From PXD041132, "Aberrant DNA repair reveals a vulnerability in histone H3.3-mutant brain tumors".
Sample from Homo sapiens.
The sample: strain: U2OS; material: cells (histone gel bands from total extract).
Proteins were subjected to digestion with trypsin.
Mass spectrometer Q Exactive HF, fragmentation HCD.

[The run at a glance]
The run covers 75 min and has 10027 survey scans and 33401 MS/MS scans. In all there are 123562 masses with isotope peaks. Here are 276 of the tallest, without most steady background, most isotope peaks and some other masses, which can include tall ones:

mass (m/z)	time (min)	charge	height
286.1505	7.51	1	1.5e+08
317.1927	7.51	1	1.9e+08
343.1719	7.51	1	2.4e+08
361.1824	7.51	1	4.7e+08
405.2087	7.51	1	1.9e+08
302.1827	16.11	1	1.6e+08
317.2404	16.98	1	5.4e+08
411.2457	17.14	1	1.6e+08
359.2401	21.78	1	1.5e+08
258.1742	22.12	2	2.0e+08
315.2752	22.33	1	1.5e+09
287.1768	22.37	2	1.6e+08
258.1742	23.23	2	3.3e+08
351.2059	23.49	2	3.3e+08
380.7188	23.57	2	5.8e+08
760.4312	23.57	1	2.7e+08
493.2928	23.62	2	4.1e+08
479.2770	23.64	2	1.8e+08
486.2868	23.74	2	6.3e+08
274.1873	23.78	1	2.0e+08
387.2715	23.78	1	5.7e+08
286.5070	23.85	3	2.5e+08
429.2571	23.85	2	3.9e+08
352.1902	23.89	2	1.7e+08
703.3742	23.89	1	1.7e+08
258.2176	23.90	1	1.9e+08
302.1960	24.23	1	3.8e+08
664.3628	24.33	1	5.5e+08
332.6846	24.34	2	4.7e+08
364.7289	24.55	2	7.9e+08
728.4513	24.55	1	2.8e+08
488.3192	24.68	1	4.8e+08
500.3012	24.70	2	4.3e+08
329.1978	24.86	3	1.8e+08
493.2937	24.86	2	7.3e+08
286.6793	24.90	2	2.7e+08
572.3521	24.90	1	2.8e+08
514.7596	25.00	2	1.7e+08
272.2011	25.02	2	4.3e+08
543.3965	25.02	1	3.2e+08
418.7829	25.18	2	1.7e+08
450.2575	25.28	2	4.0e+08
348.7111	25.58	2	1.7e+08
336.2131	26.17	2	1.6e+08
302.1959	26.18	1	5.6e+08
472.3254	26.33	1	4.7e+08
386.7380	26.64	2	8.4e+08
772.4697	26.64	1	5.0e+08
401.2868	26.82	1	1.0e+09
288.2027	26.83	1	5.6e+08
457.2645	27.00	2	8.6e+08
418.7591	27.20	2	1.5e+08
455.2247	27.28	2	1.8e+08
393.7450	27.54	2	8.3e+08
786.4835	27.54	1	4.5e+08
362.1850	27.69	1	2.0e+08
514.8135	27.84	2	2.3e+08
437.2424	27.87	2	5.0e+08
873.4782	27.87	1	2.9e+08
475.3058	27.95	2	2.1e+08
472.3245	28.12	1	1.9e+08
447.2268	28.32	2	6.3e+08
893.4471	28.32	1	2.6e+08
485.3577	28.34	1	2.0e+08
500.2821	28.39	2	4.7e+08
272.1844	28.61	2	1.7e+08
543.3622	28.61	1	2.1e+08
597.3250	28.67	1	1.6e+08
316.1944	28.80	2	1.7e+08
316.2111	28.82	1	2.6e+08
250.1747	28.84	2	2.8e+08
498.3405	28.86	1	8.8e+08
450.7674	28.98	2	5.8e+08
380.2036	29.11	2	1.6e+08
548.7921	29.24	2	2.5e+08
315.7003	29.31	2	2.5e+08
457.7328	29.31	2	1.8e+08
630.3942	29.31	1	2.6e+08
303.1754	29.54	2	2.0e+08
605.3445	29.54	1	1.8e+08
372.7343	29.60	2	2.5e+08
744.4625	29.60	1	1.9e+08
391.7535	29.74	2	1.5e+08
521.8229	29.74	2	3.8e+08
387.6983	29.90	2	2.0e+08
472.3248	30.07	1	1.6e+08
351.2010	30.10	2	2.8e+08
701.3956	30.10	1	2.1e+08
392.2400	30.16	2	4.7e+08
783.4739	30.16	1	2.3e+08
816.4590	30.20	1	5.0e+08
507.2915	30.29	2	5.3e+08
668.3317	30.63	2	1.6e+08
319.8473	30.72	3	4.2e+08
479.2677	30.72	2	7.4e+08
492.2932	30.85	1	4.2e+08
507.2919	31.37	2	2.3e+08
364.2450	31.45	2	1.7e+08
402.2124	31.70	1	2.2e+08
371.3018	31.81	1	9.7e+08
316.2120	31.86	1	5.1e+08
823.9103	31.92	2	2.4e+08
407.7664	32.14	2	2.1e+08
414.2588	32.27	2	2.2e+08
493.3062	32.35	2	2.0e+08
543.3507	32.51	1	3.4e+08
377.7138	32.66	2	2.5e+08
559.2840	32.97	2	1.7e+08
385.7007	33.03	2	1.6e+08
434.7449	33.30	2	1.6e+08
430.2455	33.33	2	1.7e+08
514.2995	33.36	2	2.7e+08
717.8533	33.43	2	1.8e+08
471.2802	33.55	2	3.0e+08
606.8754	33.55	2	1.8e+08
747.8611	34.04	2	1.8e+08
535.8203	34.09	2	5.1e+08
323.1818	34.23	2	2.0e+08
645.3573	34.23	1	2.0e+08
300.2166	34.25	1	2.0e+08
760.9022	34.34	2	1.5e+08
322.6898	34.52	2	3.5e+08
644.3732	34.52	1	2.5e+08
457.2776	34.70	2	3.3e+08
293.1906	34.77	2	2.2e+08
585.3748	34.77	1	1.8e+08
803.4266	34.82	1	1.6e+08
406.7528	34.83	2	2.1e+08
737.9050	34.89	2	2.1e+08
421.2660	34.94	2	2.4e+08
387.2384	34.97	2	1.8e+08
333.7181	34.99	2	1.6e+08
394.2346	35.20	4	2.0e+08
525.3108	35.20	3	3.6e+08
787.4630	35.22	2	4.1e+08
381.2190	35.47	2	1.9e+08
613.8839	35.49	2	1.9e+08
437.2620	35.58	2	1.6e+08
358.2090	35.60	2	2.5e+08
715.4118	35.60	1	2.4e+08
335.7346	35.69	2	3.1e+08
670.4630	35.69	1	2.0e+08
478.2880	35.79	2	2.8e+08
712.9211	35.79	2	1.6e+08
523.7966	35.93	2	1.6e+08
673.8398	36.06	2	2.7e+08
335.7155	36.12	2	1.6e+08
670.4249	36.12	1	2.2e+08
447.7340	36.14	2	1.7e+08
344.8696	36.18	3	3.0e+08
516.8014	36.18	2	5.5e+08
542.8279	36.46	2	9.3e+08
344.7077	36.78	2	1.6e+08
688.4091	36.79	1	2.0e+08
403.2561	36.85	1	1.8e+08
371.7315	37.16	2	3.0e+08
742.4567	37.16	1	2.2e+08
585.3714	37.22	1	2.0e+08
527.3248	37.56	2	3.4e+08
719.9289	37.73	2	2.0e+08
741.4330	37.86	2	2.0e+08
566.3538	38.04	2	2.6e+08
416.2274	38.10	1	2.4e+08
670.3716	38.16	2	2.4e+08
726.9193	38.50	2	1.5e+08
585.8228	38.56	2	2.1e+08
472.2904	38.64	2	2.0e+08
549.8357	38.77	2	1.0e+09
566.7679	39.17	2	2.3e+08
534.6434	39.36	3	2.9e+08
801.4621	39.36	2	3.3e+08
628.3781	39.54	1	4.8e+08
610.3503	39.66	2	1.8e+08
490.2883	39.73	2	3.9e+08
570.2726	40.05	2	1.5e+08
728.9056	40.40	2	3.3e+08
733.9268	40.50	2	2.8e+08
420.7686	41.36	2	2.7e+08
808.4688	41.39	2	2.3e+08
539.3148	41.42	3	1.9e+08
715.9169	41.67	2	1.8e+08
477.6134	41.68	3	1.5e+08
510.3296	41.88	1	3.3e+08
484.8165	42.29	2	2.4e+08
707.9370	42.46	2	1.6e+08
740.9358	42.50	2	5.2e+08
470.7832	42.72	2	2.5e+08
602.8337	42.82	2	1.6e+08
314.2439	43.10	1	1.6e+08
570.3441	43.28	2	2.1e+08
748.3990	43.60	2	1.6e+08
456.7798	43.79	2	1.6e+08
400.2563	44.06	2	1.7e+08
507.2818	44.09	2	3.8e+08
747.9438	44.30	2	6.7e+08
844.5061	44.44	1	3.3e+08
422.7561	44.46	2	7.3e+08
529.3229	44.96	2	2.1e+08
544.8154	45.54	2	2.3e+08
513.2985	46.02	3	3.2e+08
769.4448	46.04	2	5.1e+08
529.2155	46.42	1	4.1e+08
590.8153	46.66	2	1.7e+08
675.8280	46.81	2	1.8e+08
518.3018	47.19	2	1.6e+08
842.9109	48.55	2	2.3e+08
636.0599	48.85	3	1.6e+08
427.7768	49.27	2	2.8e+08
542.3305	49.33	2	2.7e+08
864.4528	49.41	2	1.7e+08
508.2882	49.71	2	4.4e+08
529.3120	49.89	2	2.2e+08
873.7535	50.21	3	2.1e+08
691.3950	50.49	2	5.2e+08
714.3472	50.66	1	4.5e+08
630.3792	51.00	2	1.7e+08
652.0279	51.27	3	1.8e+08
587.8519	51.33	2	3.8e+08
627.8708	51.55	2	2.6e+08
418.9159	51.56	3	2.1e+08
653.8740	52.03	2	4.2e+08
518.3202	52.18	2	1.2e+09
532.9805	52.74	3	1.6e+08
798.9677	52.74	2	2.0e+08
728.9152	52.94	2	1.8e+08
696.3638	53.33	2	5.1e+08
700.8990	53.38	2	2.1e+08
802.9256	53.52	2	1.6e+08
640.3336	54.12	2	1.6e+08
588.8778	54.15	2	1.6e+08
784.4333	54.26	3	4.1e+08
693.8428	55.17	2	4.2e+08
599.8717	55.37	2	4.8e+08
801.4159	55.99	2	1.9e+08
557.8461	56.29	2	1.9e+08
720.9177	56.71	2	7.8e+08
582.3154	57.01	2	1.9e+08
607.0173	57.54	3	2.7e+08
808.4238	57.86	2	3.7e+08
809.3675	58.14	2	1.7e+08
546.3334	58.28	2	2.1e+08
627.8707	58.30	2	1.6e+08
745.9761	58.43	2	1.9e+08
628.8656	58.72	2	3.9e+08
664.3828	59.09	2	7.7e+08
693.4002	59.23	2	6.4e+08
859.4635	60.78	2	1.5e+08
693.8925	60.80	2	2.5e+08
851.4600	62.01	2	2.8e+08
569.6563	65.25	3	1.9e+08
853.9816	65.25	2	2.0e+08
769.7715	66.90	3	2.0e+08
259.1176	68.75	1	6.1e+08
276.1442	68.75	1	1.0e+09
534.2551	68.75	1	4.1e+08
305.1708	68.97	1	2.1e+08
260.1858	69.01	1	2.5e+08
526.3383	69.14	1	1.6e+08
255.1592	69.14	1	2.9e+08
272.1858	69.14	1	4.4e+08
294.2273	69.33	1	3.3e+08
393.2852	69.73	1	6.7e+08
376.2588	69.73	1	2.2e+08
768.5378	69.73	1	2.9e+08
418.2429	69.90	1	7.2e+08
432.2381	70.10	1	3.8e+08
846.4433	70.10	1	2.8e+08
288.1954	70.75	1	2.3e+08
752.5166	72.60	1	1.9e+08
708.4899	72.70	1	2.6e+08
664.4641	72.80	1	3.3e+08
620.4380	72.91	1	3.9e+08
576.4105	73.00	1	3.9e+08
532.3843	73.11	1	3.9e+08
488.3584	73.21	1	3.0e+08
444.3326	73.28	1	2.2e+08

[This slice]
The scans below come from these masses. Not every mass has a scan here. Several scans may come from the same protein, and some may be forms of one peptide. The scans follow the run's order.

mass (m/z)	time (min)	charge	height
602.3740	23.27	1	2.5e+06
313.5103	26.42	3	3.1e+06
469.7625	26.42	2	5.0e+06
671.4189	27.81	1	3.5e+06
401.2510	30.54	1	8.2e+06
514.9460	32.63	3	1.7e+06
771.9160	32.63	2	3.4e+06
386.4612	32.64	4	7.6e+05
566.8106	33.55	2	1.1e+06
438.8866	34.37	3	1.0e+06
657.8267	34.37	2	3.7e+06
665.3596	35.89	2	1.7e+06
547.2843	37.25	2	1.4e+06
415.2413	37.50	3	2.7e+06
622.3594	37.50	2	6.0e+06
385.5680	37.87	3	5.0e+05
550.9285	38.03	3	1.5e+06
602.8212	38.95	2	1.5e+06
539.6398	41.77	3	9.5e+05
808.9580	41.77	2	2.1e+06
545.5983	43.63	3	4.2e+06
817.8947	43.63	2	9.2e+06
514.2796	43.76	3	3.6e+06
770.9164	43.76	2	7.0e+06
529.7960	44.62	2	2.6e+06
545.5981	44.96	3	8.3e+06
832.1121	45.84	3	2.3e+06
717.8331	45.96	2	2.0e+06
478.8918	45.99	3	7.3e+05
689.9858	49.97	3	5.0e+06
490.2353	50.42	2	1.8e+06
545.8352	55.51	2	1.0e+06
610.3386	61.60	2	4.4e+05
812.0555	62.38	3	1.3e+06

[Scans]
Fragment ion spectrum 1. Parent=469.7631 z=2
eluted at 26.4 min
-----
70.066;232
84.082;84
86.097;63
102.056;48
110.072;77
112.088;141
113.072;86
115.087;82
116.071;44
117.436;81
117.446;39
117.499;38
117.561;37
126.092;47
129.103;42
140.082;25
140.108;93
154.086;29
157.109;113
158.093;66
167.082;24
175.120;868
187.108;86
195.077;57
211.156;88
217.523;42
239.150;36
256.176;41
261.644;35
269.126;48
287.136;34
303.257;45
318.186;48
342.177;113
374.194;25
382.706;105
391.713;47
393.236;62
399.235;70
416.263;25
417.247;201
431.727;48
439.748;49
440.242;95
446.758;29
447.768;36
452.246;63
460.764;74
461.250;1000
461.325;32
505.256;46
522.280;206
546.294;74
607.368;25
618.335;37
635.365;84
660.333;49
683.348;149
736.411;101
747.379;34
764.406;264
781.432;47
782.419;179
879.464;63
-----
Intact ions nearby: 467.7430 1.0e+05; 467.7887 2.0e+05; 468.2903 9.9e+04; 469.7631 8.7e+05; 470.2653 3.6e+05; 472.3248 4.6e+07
Marked peaks:
86.097 immonium L/I
102.056 immonium E
110.072 immonium H
112.088 immonium R-17
157.109 y1-18
158.093 y1-17
175.120 y1
239.150 b2-17
256.176 b2
261.644 b4^2
287.136 y2-17
318.186 b5^2
342.177 y5^2
374.194 b6-17^2
382.706 b6^2
391.713 y6^2
393.236 b3
399.235 y3-18
417.247 y3
461.250 precursor-17^2
505.256 b4-17
522.280 b4
546.294 y4
607.368 a5
618.335 b5-17
635.365 b5
683.348 y5
736.411 a6
747.379 b6-17
764.406 b6
782.419 y6
Hits:
  RVHELER	99%
From: Dehydrogenase/reductase SDR family member 7 (DHRS7, Q9Y394)

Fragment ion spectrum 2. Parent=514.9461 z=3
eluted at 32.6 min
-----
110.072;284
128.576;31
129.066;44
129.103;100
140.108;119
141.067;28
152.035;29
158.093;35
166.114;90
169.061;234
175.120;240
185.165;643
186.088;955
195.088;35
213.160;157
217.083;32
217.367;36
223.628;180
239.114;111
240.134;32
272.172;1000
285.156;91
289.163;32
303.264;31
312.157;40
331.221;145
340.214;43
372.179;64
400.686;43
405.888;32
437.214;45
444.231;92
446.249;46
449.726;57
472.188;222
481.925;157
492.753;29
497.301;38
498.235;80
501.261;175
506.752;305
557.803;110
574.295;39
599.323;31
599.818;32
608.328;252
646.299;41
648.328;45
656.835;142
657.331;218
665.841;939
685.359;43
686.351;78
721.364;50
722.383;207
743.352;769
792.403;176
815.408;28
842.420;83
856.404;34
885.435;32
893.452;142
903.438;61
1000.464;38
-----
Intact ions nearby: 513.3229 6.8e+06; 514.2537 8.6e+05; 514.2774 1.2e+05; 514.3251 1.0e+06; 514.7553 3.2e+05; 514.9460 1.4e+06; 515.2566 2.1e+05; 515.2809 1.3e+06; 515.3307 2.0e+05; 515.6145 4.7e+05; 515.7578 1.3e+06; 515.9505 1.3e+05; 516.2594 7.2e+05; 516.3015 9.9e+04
Marked peaks:
158.093 y1-17
166.114 y2^2
175.120 y1
185.165 a2
213.160 b2
223.628 y3^2
331.221 y2
405.888 y10^3
437.214 y7^2
444.231 y11^3
446.249 y3
481.925 y12^3
492.753 y8-17^2
501.261 y8^2
557.803 y9^2
599.323 y10-18^2
599.818 y10-17^2
608.328 y10^2
656.835 y11-18^2
657.331 y11-17^2
665.841 y11^2
722.383 y12^2
Hits:
  VIDTIKTNPDDRR	99%
From: Thymidylate synthase (TYMS, P04818)
Likely also present: HTAFIGDRN, 2+, precursor 515.76. Ions: b2 239.114, y2 289.163, y5 574.295, y6 721.364, y7 792.403, y8 893.452

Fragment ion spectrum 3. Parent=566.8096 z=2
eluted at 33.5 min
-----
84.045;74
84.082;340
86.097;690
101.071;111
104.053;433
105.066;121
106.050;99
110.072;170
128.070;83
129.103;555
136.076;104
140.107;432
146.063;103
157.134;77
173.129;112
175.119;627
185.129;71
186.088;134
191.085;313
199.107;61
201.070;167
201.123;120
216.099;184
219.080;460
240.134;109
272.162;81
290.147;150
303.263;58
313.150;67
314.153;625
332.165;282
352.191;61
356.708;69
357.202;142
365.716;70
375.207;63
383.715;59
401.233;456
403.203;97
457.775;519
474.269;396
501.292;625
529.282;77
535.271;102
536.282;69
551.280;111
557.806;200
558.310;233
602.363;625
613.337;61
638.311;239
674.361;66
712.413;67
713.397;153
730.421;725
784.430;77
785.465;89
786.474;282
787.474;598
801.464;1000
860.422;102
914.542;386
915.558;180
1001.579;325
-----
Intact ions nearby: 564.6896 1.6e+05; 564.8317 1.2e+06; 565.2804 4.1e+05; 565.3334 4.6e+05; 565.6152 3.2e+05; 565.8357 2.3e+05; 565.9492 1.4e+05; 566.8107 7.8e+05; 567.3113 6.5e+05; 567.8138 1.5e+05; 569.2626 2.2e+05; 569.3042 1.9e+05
Marked peaks:
84.045 immonium Q-17
84.082 immonium K-17
86.097 immonium L/I
101.071 immonium Q
104.053 immonium M
157.134 internal LA-28
173.129 internal SL-28
175.119 y1
185.129 internal LA
191.085 a2
201.070 b2-18
201.123 internal SL
219.080 b2
272.162 internal SLA
290.147 y2
314.153 b3-18
332.165 b3
356.708 y5-18^2
357.202 y5-17^2
365.716 y5^2
375.207 a4
401.233 y6^2
403.203 b4
457.775 y7^2
474.269 y3
501.292 y8^2
557.806 precursor-18^2
558.310 precursor-18^2 isotope
602.363 y4
712.413 y5-18
713.397 y5-17
730.421 y5
784.430 y6-17
801.464 y6
914.542 y7
1001.579 y8
Hits:
  MSLAQKK[Propionyl]DR	85%
From: Large ribosomal subunit protein uL18 (RPL5, P46777)

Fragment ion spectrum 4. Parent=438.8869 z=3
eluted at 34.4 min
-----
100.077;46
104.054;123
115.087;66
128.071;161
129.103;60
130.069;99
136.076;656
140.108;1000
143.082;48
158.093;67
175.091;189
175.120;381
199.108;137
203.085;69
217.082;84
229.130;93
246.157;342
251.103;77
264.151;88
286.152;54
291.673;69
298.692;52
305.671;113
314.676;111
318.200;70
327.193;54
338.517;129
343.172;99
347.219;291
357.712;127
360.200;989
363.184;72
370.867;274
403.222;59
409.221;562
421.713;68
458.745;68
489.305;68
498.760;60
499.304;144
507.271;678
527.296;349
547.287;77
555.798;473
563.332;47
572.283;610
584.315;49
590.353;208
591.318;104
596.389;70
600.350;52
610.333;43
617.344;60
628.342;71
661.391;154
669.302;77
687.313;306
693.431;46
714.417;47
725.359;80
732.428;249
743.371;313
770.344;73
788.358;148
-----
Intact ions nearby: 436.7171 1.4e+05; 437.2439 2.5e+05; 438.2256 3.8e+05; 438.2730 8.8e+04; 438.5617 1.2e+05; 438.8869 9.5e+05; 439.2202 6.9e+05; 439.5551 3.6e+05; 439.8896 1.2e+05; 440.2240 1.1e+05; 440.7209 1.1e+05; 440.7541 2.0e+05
Marked peaks:
136.076 immonium Y
158.093 y1-17
175.120 y1
217.082 internal TD
229.130 y2-17
246.157 y2
264.151 b4^2
286.152 b2
305.671 b5-18^2
314.676 b5^2
343.172 b3
363.184 b6-18^2
409.221 y3
499.304 a4
527.296 b4
572.283 y4
600.350 a5
610.333 b5-18
628.342 b5
669.302 y5-18
687.313 y5
725.359 b6-18
743.371 b6
770.344 y6-18
788.358 y6
Hits:
  REGK[Propionyl]TDYYAR	90%
From: Large ribosomal subunit protein uL18 (RPL5, P46777)

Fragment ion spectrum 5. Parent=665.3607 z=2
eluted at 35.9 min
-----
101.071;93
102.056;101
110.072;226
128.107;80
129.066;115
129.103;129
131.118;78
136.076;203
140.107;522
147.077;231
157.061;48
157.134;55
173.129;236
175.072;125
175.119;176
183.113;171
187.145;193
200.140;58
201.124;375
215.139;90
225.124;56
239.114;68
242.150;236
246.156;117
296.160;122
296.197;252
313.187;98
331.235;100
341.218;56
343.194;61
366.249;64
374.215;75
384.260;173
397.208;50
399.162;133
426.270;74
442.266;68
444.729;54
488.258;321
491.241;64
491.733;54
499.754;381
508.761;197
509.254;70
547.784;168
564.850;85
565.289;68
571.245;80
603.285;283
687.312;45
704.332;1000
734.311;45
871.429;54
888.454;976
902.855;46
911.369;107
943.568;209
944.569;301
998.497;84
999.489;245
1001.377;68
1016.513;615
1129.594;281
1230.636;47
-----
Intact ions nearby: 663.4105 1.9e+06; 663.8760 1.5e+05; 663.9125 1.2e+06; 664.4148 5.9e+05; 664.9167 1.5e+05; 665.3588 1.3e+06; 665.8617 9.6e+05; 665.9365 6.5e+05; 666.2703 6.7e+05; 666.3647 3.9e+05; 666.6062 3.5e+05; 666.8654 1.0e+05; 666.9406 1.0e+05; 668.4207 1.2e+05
Marked peaks:
101.071 immonium Q
173.129 a2
175.119 y1
183.113 b2-18
187.145 internal TI-28
201.124 b2
215.139 internal TI
242.150 internal IQ
246.156 y2
296.197 b3-18
313.187 internal QK[Propionyl]
374.215 y3
426.270 internal IQK[Propionyl]
442.266 b4
444.729 y7^2
488.258 y4
499.754 y8-18^2
508.761 y8^2
603.285 y5
687.312 y6-17
704.332 y6
871.429 y7-17
888.454 y7
998.497 y8-18
999.489 y8-17
1016.513 y8
1129.594 y9
1230.636 y10
Hits:
  VTIQK[Propionyl]TDNQAR	90%
From: 3-keto-steroid reductase/17-beta-hydroxysteroid dehydrogenase 7 (HSD17B7, P56937)

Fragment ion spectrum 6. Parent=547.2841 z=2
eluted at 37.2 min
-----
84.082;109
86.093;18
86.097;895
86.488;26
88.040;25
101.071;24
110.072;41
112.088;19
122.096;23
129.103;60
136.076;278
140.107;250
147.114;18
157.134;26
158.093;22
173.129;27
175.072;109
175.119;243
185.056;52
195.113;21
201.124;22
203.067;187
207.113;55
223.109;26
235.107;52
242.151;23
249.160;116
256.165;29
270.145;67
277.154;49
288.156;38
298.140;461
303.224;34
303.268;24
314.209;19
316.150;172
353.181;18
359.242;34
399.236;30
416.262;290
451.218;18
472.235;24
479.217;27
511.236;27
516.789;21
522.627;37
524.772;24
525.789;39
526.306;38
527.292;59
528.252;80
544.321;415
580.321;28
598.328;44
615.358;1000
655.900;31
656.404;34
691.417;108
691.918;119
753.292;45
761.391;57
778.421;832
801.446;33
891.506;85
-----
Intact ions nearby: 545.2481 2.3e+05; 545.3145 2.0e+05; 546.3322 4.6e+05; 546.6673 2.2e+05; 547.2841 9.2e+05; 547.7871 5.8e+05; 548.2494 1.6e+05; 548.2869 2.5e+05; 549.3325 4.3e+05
Marked peaks:
86.097 immonium L/I
88.040 a1
101.071 immonium Q
112.088 immonium R-17
136.076 immonium Y
158.093 y1-17
173.129 internal SL-28
175.072 a2
175.119 y1
185.056 b2-18
201.124 internal SL
203.067 b2
207.113 internal YA-28
235.107 internal YA
242.151 internal GK[Propionyl]
249.160 internal LY-28
277.154 internal LY
288.156 a3
298.140 b3-18
316.150 b3
359.242 y2
399.236 y3-17
416.262 y3
451.218 a4
479.217 b4
527.292 y4-17
544.321 y4
598.328 y5-17
615.358 y5
761.391 y6-17
778.421 y6
891.506 y7
Hits:
  DSLYAQGK[Propionyl]R	90%
From: Large ribosomal subunit protein eL42 (RPL36A, P83881)

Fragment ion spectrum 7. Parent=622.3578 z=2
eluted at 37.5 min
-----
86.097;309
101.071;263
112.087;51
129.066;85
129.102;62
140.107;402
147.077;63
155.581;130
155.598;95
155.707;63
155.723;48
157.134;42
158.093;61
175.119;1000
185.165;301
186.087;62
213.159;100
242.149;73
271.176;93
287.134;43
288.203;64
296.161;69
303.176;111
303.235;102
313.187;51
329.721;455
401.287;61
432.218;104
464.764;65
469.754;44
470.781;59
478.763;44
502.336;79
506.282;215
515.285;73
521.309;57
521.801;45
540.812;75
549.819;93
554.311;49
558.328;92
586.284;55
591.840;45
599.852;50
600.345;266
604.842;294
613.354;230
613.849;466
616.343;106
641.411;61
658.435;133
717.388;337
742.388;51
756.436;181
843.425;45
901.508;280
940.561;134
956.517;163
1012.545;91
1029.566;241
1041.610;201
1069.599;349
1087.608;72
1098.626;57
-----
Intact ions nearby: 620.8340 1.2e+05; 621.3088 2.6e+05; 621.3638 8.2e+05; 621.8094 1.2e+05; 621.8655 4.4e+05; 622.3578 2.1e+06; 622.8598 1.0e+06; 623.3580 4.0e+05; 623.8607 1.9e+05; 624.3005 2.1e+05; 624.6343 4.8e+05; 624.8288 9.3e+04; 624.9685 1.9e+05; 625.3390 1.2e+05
Marked peaks:
86.097 immonium L/I
101.071 a2
112.087 immonium R-17
129.066 b2
158.093 a3
175.119 y1
186.087 b3
271.176 y2-17
287.134 b4
288.203 y2
329.721 y5^2
401.287 y3
469.754 b9-18^2
470.781 y7-17^2
478.763 b9^2
502.336 y4
521.309 y8-17^2
549.819 y9-17^2
558.328 y9^2
586.284 b6
613.354 precursor-18^2
613.849 precursor-17^2
641.411 y5-17
658.435 y5
742.388 b7
756.436 y6-17
843.425 b8
940.561 y7-17
956.517 b9
1041.610 y8-17
1069.599 b10
1098.626 y9-17
Hits:
  GAGTK[Propionyl]DRTLIR	90%
From: Annexin A11 (ANXA11, P50995)

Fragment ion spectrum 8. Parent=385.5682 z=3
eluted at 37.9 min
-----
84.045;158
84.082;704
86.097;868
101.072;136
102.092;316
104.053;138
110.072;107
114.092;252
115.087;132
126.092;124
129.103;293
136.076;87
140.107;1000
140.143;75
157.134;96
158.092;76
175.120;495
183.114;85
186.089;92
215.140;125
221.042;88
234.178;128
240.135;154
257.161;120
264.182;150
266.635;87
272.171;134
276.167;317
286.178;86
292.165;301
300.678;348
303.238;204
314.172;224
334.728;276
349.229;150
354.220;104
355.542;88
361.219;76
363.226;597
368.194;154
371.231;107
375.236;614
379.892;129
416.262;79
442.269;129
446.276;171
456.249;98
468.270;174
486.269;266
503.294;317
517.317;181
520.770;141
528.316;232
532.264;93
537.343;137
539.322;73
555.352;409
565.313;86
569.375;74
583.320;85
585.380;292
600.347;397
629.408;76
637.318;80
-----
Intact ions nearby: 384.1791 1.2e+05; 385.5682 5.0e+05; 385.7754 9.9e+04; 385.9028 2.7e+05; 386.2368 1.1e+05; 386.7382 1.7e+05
Marked peaks:
84.045 immonium E-18
84.082 immonium K-17
86.097 immonium L/I
101.072 immonium Q
158.092 y1-17
175.120 y1
240.135 b2-18
276.167 y2
292.165 y5-17^2
300.678 y5^2
375.236 y3
379.892 precursor-17^3
442.269 b3
486.269 y4-17
503.294 y4
537.343 b4-18
555.352 b4
583.320 y5-17
600.347 y5
Hits:
  KEK[Propionyl]LPQVTR	55%
  K[Propionyl]EKLPQVTR	30%
Localization is not certain.
From: Actin-like protein 6A (ACTL6A, O96019)

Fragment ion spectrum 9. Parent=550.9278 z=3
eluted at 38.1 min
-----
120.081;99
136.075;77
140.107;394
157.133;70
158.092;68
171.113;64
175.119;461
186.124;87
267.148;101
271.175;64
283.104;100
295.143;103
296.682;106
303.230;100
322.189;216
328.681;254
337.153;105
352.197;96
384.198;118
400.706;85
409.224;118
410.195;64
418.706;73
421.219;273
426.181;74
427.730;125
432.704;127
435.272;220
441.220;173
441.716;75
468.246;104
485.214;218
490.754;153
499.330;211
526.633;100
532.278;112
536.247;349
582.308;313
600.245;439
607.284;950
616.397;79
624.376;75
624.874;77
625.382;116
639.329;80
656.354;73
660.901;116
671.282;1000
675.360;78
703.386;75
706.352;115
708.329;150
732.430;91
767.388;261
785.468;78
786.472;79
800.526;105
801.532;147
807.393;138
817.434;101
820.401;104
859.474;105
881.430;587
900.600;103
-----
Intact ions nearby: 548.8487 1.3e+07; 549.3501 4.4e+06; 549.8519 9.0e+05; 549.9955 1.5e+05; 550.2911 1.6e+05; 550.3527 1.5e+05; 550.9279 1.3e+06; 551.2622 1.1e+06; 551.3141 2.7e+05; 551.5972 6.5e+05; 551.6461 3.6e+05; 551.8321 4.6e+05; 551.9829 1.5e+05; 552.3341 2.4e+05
Marked peaks:
136.075 immonium Y
158.092 y1-17
175.119 y1
384.198 b6^2
421.219 y3-64
432.704 b7-17^2
441.220 b7^2
485.214 y3
490.754 b8^2
536.247 y4-64
582.308 b4
600.245 y4
607.284 y5-64
639.329 b5
671.282 y5
706.352 y6-64
767.388 b6
820.401 y7-64
881.430 b7
Hits:
  K[Lactyl]HIMGQNVADYM[Oxidation]R	75%
From: Large ribosomal subunit protein uL18 (RPL5, P46777), if the peptide is right

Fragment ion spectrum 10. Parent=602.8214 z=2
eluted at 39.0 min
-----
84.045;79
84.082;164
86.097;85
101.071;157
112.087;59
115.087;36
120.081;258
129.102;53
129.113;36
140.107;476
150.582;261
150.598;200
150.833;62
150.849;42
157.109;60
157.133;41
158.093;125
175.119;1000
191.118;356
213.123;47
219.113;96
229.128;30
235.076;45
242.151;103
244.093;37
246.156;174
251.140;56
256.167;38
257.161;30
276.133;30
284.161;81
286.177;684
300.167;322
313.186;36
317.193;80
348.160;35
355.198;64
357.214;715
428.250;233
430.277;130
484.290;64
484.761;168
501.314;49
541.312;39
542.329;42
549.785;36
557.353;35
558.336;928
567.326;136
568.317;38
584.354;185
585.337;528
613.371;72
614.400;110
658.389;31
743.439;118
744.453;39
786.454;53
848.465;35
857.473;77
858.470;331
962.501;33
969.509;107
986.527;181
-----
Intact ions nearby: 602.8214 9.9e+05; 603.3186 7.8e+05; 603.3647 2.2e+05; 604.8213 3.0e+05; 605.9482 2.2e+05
Marked peaks: no ion series assigned
Hits: unassigned

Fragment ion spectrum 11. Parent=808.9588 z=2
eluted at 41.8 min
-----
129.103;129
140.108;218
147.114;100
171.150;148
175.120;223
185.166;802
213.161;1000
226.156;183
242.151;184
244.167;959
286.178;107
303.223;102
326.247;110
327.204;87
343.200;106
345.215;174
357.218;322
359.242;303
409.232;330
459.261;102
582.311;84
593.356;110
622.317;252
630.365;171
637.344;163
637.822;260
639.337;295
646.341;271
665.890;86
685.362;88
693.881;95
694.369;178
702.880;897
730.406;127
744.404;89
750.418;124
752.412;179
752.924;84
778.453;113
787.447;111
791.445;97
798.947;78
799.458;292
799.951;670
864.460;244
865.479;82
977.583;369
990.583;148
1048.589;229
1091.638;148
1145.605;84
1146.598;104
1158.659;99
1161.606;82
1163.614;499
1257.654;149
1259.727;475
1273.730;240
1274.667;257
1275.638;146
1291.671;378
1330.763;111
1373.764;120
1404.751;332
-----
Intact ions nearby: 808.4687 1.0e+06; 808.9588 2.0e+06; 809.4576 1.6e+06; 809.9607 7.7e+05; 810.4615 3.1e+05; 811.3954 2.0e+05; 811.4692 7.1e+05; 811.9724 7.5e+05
Marked peaks:
129.103 y1-18
147.114 y1
185.166 a2
213.161 b2
226.156 y2-18
242.151 internal IQ
244.167 y2
326.247 b3
327.204 y3-18
345.215 y3
459.261 y4
582.311 y9^2
622.317 y5
637.344 y10-18^2
637.822 y10-17^2
646.341 y10^2
693.881 y11-18^2
694.369 y11-17^2
702.880 y11^2
750.418 y6
752.412 y12^2
799.951 precursor-18^2
864.460 y7
977.583 b8-18
1048.589 y8
1145.605 y9-18
1146.598 y9-17
1158.659 b9
1163.614 y9
1291.671 y10
1373.764 b11
1404.751 y11
Hits:
  LVIQDK[Propionyl]NKYNTPK	90%
From: Large ribosomal subunit protein uL18 (RPL5, P46777)

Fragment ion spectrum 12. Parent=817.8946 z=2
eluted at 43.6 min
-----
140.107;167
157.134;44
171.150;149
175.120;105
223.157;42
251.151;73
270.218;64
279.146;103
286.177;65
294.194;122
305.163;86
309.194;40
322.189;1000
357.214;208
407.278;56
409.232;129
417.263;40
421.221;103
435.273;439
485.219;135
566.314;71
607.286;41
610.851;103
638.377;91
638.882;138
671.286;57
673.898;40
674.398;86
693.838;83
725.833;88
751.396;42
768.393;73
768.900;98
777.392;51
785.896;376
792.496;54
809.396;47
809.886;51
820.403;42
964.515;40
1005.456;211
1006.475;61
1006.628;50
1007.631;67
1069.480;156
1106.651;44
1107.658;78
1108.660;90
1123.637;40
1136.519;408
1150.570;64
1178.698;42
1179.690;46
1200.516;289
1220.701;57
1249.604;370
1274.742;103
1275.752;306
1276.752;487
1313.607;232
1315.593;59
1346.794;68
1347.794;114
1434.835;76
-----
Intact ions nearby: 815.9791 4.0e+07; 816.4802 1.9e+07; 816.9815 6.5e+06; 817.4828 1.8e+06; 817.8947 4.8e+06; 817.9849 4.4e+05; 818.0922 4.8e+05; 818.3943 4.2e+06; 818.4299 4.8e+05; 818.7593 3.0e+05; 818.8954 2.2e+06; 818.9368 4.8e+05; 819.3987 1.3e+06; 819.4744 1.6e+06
Marked peaks:
157.134 a1
175.120 y1
294.194 a2
305.163 b2-17
322.189 b2
407.278 a3
417.263 b3-18
421.221 y3-64
435.273 b3
485.219 y3
566.314 b4
607.286 y5-64
671.286 y5
693.838 y12-64^2
725.833 y12^2
751.396 b6
785.896 precursor-64^2
820.403 y7-64
964.515 b8
1069.480 y9
1136.519 y10-64
1150.570 b10
1200.516 y10
1249.604 y11-64
Hits:
  K[Propionyl]HIMGQNVADYM[Oxidation]R	90%
From: Large ribosomal subunit protein uL18 (RPL5, P46777)

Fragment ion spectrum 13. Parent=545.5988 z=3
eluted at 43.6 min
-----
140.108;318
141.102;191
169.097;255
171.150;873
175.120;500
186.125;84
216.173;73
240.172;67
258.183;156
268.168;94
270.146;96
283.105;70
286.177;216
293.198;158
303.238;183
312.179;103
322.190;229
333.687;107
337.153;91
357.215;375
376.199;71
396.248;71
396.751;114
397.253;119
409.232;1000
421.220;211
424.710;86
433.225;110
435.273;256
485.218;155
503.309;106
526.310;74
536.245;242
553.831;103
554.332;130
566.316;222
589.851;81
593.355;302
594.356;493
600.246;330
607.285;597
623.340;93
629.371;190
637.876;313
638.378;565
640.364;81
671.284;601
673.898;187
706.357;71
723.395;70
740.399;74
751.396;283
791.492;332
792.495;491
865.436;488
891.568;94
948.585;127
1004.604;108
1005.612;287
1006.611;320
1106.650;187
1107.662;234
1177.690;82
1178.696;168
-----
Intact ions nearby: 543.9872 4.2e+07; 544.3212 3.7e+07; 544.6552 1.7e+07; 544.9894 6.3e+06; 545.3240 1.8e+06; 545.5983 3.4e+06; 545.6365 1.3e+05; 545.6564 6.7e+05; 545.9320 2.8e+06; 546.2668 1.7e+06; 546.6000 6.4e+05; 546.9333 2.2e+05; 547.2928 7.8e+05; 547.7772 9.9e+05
Same neutral mass as scan 12, at another charge and at about the same time. The peaks in common include scan 12's b2, b3, b4, b6, y1, y3 and y5.
Marked peaks:
175.120 y1
322.190 b2
376.199 b6^2
421.220 y3-64
424.710 b7-17^2
433.225 b7^2
435.273 b3
485.218 y3
536.245 y4-64
566.316 b4
600.246 y4
607.285 y5-64
623.340 b5
671.284 y5
706.357 y6-64
751.396 b6
865.436 b7
Hits:
  K[Propionyl]HIMGQNVADYM[Oxidation]R	90%
From: Large ribosomal subunit protein uL18 (RPL5, P46777)

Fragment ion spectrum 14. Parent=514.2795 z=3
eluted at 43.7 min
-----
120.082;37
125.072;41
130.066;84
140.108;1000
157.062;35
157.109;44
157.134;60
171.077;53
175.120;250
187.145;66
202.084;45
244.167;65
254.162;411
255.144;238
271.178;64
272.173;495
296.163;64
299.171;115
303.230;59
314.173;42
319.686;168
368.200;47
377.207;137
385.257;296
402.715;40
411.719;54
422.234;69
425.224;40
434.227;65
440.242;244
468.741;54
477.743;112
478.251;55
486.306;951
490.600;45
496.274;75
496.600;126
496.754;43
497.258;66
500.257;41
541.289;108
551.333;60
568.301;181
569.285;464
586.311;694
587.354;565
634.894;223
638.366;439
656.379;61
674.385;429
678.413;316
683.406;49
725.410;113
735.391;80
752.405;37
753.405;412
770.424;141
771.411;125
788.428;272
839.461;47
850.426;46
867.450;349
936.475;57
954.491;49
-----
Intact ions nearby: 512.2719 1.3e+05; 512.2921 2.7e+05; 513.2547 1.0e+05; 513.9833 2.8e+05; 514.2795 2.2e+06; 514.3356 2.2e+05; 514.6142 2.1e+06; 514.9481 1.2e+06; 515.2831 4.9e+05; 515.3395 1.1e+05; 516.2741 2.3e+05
Marked peaks:
157.109 y1-18
175.120 y1
202.084 internal NS
254.162 b2
255.144 y2-17
271.178 internal K[Propionyl]N-28
272.173 y2
296.163 internal EK[Propionyl]-18
299.171 internal K[Propionyl]N
314.173 internal EK[Propionyl]
368.200 b5-18^2
377.207 b5^2
385.257 y3
422.234 b3-18
425.224 b6-18^2
434.227 b6^2
440.242 b3
468.741 b7-18^2
477.743 b7^2
486.306 y4
541.289 a4
569.285 b4
587.354 y5
656.379 y6-18
674.385 y6
725.410 a5
735.391 b5-18
753.405 b5
770.424 y7-18
788.428 y7
839.461 a6
850.426 b6-17
867.450 b6
936.475 b7-18
954.491 b7
Hits:
  RPWEK[Propionyl]NSTTLPR	90%
From: Vasodilator-stimulated phosphoprotein (VASP, P50552)

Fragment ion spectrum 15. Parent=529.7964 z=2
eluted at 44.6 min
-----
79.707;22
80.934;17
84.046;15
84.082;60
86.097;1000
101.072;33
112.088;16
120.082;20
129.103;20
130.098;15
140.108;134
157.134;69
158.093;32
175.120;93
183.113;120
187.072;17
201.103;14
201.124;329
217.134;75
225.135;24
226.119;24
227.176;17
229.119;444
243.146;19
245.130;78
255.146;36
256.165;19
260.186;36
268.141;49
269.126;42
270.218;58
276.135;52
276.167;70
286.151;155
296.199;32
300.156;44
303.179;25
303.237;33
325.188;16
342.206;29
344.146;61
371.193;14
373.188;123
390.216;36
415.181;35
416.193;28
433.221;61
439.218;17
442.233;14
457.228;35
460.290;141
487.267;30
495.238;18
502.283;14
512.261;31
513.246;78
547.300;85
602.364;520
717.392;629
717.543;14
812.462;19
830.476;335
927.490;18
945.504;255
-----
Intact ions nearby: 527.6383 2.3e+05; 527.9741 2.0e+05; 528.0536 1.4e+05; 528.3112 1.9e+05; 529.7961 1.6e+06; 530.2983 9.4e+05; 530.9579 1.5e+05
Marked peaks:
86.097 immonium L/I
112.088 immonium R-17
158.093 y1-17
175.120 y1
187.072 internal DA
201.124 a2
229.119 b2
256.165 internal AK[Propionyl]
276.167 y2
300.156 internal LDA
342.206 b3
344.146 internal DLD
371.193 internal LDAA
415.181 internal DLDA
439.218 b4-18
442.233 internal DAAK[Propionyl]
457.228 b4
460.290 y3
602.364 y5
717.392 y6
812.462 y7-18
830.476 y7
927.490 y8-18
945.504 y8
Hits:
  LDLDAAK[Propionyl]TR	90%
From: Endophilin-B1 (SH3GLB1, Q9Y371)

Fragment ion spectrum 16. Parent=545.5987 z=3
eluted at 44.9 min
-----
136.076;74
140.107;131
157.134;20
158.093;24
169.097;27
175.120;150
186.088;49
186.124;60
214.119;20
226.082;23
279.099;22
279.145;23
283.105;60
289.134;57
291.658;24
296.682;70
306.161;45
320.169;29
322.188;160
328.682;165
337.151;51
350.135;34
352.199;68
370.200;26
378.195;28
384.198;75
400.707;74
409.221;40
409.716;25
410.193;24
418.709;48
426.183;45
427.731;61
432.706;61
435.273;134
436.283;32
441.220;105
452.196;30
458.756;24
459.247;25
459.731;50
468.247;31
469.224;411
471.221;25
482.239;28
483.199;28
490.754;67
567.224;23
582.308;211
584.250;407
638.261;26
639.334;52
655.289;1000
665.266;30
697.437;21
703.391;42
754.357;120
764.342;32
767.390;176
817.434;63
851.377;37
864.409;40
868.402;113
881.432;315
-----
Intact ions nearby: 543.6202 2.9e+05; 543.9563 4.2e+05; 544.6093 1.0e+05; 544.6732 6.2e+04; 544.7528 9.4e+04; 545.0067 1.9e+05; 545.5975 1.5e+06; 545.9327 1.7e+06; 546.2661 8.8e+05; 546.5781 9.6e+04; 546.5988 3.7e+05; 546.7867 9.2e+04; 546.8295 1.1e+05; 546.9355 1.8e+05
The same precursor as scan 13. A modification may sit on another residue here, which would move the fragments between the two sites. Recurring here: scan 13's b2, b3 and y1.
Marked peaks:
136.076 immonium Y
157.134 a1
158.093 y1-17
175.120 y1
186.088 internal GQ
186.124 internal NV-28
214.119 internal NV
279.099 internal DY
289.134 y2-17
291.658 b4^2
306.161 y2
320.169 b5^2
322.188 b2
350.135 internal ADY
384.198 b6^2
432.706 b7-17^2
435.273 b3
441.220 b7^2
452.196 y3-17
469.224 y3
482.239 b8-17^2
490.754 b8^2
567.224 y4-17
582.308 b4
584.250 y4
638.261 y5-17
639.334 b5
655.289 y5
703.391 b6-64
754.357 y6
767.390 b6
817.434 b7-64
851.377 y7-17
864.409 b7-17
868.402 y7
881.432 b7
Hits:
  K[Propionyl]HIM[Oxidation]GQNVADYMR	60%
  [Propionyl]-KHIM[Oxidation]GQNVADYMR	30%
Localization is not certain.
From: Large ribosomal subunit protein uL18 (RPL5, P46777)

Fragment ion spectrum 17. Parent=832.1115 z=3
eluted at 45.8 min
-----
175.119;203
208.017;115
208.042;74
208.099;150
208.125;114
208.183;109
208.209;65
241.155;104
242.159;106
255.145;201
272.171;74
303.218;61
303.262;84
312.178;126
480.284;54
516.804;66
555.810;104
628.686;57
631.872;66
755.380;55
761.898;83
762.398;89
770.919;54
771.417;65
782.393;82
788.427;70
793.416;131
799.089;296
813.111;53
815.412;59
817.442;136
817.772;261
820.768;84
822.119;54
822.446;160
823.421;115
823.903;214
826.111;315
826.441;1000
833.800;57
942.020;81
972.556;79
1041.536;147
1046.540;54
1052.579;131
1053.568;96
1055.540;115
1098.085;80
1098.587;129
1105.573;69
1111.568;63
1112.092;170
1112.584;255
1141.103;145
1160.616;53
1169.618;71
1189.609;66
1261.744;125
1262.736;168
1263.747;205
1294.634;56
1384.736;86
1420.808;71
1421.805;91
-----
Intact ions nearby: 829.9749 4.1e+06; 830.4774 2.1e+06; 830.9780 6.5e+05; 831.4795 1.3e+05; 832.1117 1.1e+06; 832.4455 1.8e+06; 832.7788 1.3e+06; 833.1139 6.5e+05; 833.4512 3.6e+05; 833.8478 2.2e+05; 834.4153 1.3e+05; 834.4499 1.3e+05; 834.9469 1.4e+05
Marked peaks:
175.119 y1
255.145 y2-17
272.171 y2
555.810 b10^2
761.898 b13^2
762.398 y12-17^2
770.919 y12^2
771.417 y7-17
788.427 y7
799.089 y20^3
826.111 precursor-18^3
826.441 precursor-17^3
942.020 y15^2
972.556 y8
1041.536 y17-17^2
1046.540 b18-18^2
1055.540 b18^2
1105.573 y18-17^2
1112.092 b19^2
1112.584 b19^2 isotope
1141.103 y19-17^2
1160.616 b20^2
1189.609 y20-17^2
1384.736 y11
Hits:
  VPAQSESVRRPWEK[Propionyl]NSTTLPR	40%
From: Vasodilator-stimulated phosphoprotein (VASP, P50552), if the peptide is right

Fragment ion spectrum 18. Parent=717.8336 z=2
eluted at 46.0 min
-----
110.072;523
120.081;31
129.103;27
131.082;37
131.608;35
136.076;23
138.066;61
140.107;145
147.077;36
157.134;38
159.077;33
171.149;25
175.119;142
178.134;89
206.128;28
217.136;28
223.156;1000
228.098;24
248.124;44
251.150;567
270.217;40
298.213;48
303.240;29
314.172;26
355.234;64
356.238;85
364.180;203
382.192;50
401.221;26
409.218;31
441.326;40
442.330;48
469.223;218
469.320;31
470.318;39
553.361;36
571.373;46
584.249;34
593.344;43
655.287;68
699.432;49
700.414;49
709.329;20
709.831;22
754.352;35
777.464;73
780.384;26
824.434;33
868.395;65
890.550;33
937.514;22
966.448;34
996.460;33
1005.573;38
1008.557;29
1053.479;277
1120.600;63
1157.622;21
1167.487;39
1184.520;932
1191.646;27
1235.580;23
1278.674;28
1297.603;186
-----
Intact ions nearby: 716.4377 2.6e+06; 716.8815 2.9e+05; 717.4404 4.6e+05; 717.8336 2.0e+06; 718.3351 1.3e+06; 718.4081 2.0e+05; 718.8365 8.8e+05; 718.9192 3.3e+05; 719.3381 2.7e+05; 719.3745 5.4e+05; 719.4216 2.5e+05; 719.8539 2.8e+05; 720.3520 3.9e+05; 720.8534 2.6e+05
Marked peaks:
110.072 immonium H
136.076 immonium Y
175.119 y1
223.156 a2
251.150 b2
364.180 b3-18
382.192 b3
469.223 y3
584.249 y4
655.287 y5
754.352 y6
780.384 b7
868.395 y7
966.448 b9
996.460 y8
1053.479 y9
1167.487 y10-17
1184.520 y10
1297.603 y11
Hits:
  HIMGQNVADYMR	99%
From: Large ribosomal subunit protein uL18 (RPL5, P46777)

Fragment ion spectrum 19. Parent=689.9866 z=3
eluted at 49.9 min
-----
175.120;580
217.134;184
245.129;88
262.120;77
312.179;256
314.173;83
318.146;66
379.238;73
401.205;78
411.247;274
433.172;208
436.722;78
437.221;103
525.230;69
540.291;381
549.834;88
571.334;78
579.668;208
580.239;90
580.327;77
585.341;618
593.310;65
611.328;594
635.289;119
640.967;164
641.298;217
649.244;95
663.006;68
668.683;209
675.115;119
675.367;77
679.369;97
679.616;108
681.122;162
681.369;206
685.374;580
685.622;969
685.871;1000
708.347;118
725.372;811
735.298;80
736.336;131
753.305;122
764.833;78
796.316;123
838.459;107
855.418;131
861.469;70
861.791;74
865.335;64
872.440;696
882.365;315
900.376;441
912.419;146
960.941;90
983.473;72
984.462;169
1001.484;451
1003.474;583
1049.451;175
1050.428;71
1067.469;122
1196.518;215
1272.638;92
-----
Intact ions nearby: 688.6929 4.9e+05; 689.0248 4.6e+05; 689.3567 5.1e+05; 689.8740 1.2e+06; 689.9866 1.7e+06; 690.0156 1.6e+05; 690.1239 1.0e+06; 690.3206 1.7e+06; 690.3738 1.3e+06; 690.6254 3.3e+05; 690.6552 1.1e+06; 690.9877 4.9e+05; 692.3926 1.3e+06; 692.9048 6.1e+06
Marked peaks:
175.120 y1
217.134 a2
245.129 b2
262.120 internal FN
312.179 y2
314.173 internal K[Propionyl]E
318.146 internal PGY
401.205 internal ESK[Propionyl]
411.247 y3
433.172 internal PGYD
436.722 y7^2
525.230 b9-18^2
540.291 y4
580.239 b5
593.310 y9^2
611.328 y5
640.967 y16^3
641.298 y16^3 isotope
708.347 y6-17
725.372 y6
764.833 b13^2
796.316 b7
855.418 y7-17
865.335 b8-18
872.440 y7
912.419 y15^2
960.941 y16^2
983.473 y8-18
984.462 y8-17
1001.484 y8
1049.451 b9-18
1067.469 b9
1196.518 b10
1272.638 y10
Hits:
  FPGYDSESK[Propionyl]EFNAEVHR	90%
From: Large ribosomal subunit protein uL18 (RPL5, P46777)

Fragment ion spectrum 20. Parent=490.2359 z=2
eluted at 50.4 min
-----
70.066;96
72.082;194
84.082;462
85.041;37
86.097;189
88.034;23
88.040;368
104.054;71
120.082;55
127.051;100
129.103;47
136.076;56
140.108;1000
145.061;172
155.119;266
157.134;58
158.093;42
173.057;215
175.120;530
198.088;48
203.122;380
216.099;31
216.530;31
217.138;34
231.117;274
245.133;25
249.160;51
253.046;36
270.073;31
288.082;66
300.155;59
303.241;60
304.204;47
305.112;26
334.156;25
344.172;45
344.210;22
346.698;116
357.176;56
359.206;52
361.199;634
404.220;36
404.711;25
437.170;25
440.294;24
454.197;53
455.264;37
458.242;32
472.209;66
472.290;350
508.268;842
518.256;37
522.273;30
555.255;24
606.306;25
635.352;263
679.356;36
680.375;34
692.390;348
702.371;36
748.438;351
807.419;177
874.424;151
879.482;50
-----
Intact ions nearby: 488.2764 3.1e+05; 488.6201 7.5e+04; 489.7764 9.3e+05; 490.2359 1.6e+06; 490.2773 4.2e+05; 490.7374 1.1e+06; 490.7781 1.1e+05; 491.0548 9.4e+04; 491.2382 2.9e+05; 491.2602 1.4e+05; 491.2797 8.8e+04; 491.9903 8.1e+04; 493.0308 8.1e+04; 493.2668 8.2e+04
Marked peaks:
88.040 a1
120.082 immonium F
145.061 a2
158.093 y1-17
173.057 b2
175.120 y1
270.073 b3-18
288.082 b3
300.155 internal DK[Propionyl]
334.156 internal FW
344.172 y2-17
346.698 y4^2
357.176 internal GDK[Propionyl]
361.199 y2
454.197 b4-18
472.209 b4
508.268 y3
692.390 y4
807.419 y5
Hits:
  DGDK[Propionyl]FWR	90%
From: U6 snRNA-associated Sm-like protein LSm4 (LSM4, Q9Y4Z0)

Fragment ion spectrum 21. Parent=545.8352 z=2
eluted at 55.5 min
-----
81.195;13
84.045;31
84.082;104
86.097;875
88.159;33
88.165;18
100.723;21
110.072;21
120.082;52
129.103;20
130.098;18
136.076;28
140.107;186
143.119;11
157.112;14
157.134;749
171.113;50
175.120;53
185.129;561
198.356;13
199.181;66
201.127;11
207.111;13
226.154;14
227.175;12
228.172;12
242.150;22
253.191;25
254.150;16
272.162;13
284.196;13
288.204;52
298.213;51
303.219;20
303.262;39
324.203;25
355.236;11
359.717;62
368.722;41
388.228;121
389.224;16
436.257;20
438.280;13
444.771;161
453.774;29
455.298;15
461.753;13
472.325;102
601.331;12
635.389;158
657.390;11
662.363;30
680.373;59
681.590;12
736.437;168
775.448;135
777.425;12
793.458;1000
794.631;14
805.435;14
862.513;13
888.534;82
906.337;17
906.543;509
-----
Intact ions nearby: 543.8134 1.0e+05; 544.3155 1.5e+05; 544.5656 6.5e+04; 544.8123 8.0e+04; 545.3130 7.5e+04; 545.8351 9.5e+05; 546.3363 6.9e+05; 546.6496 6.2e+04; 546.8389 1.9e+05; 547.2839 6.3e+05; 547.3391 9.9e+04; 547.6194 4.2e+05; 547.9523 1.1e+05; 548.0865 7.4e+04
Marked peaks:
86.097 immonium L/I
136.076 immonium Y
143.119 internal LG-28
157.134 a2
171.113 internal LG
185.129 b2
199.181 internal LL-28
227.175 internal LL
254.150 internal LGT-18
272.162 internal LGT
284.196 internal LLG
288.204 y2
298.213 b3
355.236 b4
359.717 y5-18^2
368.722 y5^2
388.228 y6-18^2
444.771 y7-18^2
453.774 y7^2
455.298 y3-17
472.325 y3
601.331 b6-18
635.389 y4
736.437 y5
775.448 y6-18
793.458 y6
888.534 y7-18
906.543 y7
Hits:
  ALLGTYK[Propionyl]RL	90%
From: Lipopolysaccharide-induced tumor necrosis factor-alpha factor (LITAF, Q99732)

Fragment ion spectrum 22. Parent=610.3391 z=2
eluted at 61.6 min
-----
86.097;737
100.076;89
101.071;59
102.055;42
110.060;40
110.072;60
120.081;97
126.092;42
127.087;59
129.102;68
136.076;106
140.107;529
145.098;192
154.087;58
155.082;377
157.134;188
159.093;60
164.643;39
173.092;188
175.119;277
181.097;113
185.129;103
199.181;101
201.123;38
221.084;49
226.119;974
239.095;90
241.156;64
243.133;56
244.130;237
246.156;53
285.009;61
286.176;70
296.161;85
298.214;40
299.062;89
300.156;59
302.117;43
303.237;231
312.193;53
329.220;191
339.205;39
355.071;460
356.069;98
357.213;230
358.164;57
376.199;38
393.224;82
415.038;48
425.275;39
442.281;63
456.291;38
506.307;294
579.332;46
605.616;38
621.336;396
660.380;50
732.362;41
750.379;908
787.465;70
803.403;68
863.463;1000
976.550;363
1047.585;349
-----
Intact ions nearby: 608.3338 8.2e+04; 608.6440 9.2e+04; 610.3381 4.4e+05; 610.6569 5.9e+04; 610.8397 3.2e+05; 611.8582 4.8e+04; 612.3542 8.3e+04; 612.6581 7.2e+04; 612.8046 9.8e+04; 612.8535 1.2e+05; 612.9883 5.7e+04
Marked peaks:
86.097 immonium L/I
102.055 immonium E
120.081 immonium F
145.098 a2
155.082 b2-18
157.134 internal AL-28
173.092 b2
175.119 y1
185.129 internal AL
226.119 b3-18
243.133 internal IE
244.130 b3
246.156 y2
286.176 internal TAL
298.214 internal ALI
329.220 a4
339.205 b4-18
357.213 b4
358.164 internal IED
376.199 y3-17
393.224 y3
506.307 y4
621.336 y5
732.362 y6-18
750.379 y6
863.463 y7
976.550 y8
1047.585 y9
Hits:
  ATALIEDIFAR	99%
From: tRNA dimethylallyltransferase (TRIT1, Q9H3H1)

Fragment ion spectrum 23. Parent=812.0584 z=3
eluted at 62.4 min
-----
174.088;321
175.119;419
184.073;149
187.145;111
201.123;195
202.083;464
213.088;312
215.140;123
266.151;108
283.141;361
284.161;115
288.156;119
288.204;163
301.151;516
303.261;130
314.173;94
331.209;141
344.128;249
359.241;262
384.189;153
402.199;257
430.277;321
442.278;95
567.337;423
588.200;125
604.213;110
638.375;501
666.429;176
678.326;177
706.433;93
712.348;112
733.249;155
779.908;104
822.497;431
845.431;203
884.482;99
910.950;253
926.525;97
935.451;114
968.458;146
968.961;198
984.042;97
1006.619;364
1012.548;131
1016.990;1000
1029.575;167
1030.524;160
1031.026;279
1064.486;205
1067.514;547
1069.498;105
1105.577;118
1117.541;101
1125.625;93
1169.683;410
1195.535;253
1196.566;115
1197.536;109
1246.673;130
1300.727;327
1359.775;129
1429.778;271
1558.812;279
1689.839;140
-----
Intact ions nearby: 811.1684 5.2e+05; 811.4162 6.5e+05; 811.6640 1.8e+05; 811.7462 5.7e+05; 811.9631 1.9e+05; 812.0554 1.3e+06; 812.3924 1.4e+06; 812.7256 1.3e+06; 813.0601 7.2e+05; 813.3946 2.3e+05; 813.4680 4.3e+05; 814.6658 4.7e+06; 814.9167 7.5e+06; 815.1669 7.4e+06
Marked peaks:
174.088 a2
175.119 y1
184.073 b2-18
201.123 internal VT
202.083 b2
213.088 internal PD
283.141 b3-18
288.156 internal SVT
288.204 y2
301.151 b3
344.128 internal PDM
359.241 y3
384.189 b4-18
402.199 b4
430.277 y4
567.337 y5
604.213 internal PDMME
638.375 y6
779.908 y12^2
822.497 y7
845.431 y13^2
910.950 y14^2
968.458 y15^2
968.961 y15^2 isotope
1006.619 y8
1016.990 y16^2
1067.514 y17^2
1169.683 y9
1300.727 y10
1429.778 y11
1558.812 y12
1689.839 y13
Hits:
  NSVTPDMMEEMYK[Propionyl]K[Propionyl]AHAAIR	90%
From: Large ribosomal subunit protein uL18 (RPL5, P46777)

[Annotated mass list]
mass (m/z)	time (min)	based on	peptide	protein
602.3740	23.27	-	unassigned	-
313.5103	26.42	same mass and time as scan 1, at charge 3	RVHELER	DHRS7
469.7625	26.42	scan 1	RVHELER	DHRS7
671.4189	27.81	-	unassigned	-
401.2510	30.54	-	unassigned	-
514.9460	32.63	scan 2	VIDTIKTNPDDRR	TYMS
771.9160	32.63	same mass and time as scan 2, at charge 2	VIDTIKTNPDDRR	TYMS
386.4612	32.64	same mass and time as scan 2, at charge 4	VIDTIKTNPDDRR	TYMS
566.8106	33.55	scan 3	MSLAQKK[Propionyl]DR	RPL5
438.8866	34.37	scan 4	REGK[Propionyl]TDYYAR	RPL5
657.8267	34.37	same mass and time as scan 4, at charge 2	REGK[Propionyl]TDYYAR	RPL5
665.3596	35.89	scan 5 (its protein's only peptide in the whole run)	VTIQK[Propionyl]TDNQAR	HSD17B7 (rests on one peptide)
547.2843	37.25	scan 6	DSLYAQGK[Propionyl]R	RPL36A
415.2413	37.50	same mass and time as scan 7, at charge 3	GAGTK[Propionyl]DRTLIR	ANXA11
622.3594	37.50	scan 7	GAGTK[Propionyl]DRTLIR	ANXA11
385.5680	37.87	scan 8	KEK[Propionyl]LPQVTR (site uncertain)	ACTL6A
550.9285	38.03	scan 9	K[Lactyl]HIMGQNVADYM[Oxidation]R (uncertain)	RPL5, if the peptide is right
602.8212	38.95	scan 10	unassigned	-
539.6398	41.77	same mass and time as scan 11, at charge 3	LVIQDK[Propionyl]NKYNTPK	RPL5
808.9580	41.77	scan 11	LVIQDK[Propionyl]NKYNTPK	RPL5
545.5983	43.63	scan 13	K[Propionyl]HIMGQNVADYM[Oxidation]R	RPL5
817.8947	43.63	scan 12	K[Propionyl]HIMGQNVADYM[Oxidation]R	RPL5
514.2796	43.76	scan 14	RPWEK[Propionyl]NSTTLPR	VASP
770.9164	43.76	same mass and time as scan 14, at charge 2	RPWEK[Propionyl]NSTTLPR	VASP
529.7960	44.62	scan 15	LDLDAAK[Propionyl]TR	SH3GLB1
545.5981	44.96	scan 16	K[Propionyl]HIM[Oxidation]GQNVADYMR (site uncertain)	RPL5
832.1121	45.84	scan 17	VPAQSESVRRPWEK[Propionyl]NSTTLPR (only a guess)	VASP, if the peptide is right
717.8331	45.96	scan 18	HIMGQNVADYMR	RPL5
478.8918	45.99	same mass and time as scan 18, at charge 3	HIMGQNVADYMR	RPL5
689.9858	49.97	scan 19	FPGYDSESK[Propionyl]EFNAEVHR	RPL5
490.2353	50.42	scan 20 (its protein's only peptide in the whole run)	DGDK[Propionyl]FWR	LSM4 (rests on one peptide)
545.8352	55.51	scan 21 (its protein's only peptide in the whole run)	ALLGTYK[Propionyl]RL	LITAF (rests on one peptide)
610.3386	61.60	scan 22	ATALIEDIFAR	TRIT1
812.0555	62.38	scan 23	NSVTPDMMEEMYK[Propionyl]K[Propionyl]AHAAIR	RPL5

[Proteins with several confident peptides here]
- Scans 3, 4, 11, 12, 13, 16, 18, 19 and 23: 7 peptides of Large ribosomal subunit protein uL18 (RPL5, P46777). These scans cover residues 24-33, 36-48, 180-209, 229-248 and 271-279 of its 297 residues. Scan 9 may belong here too.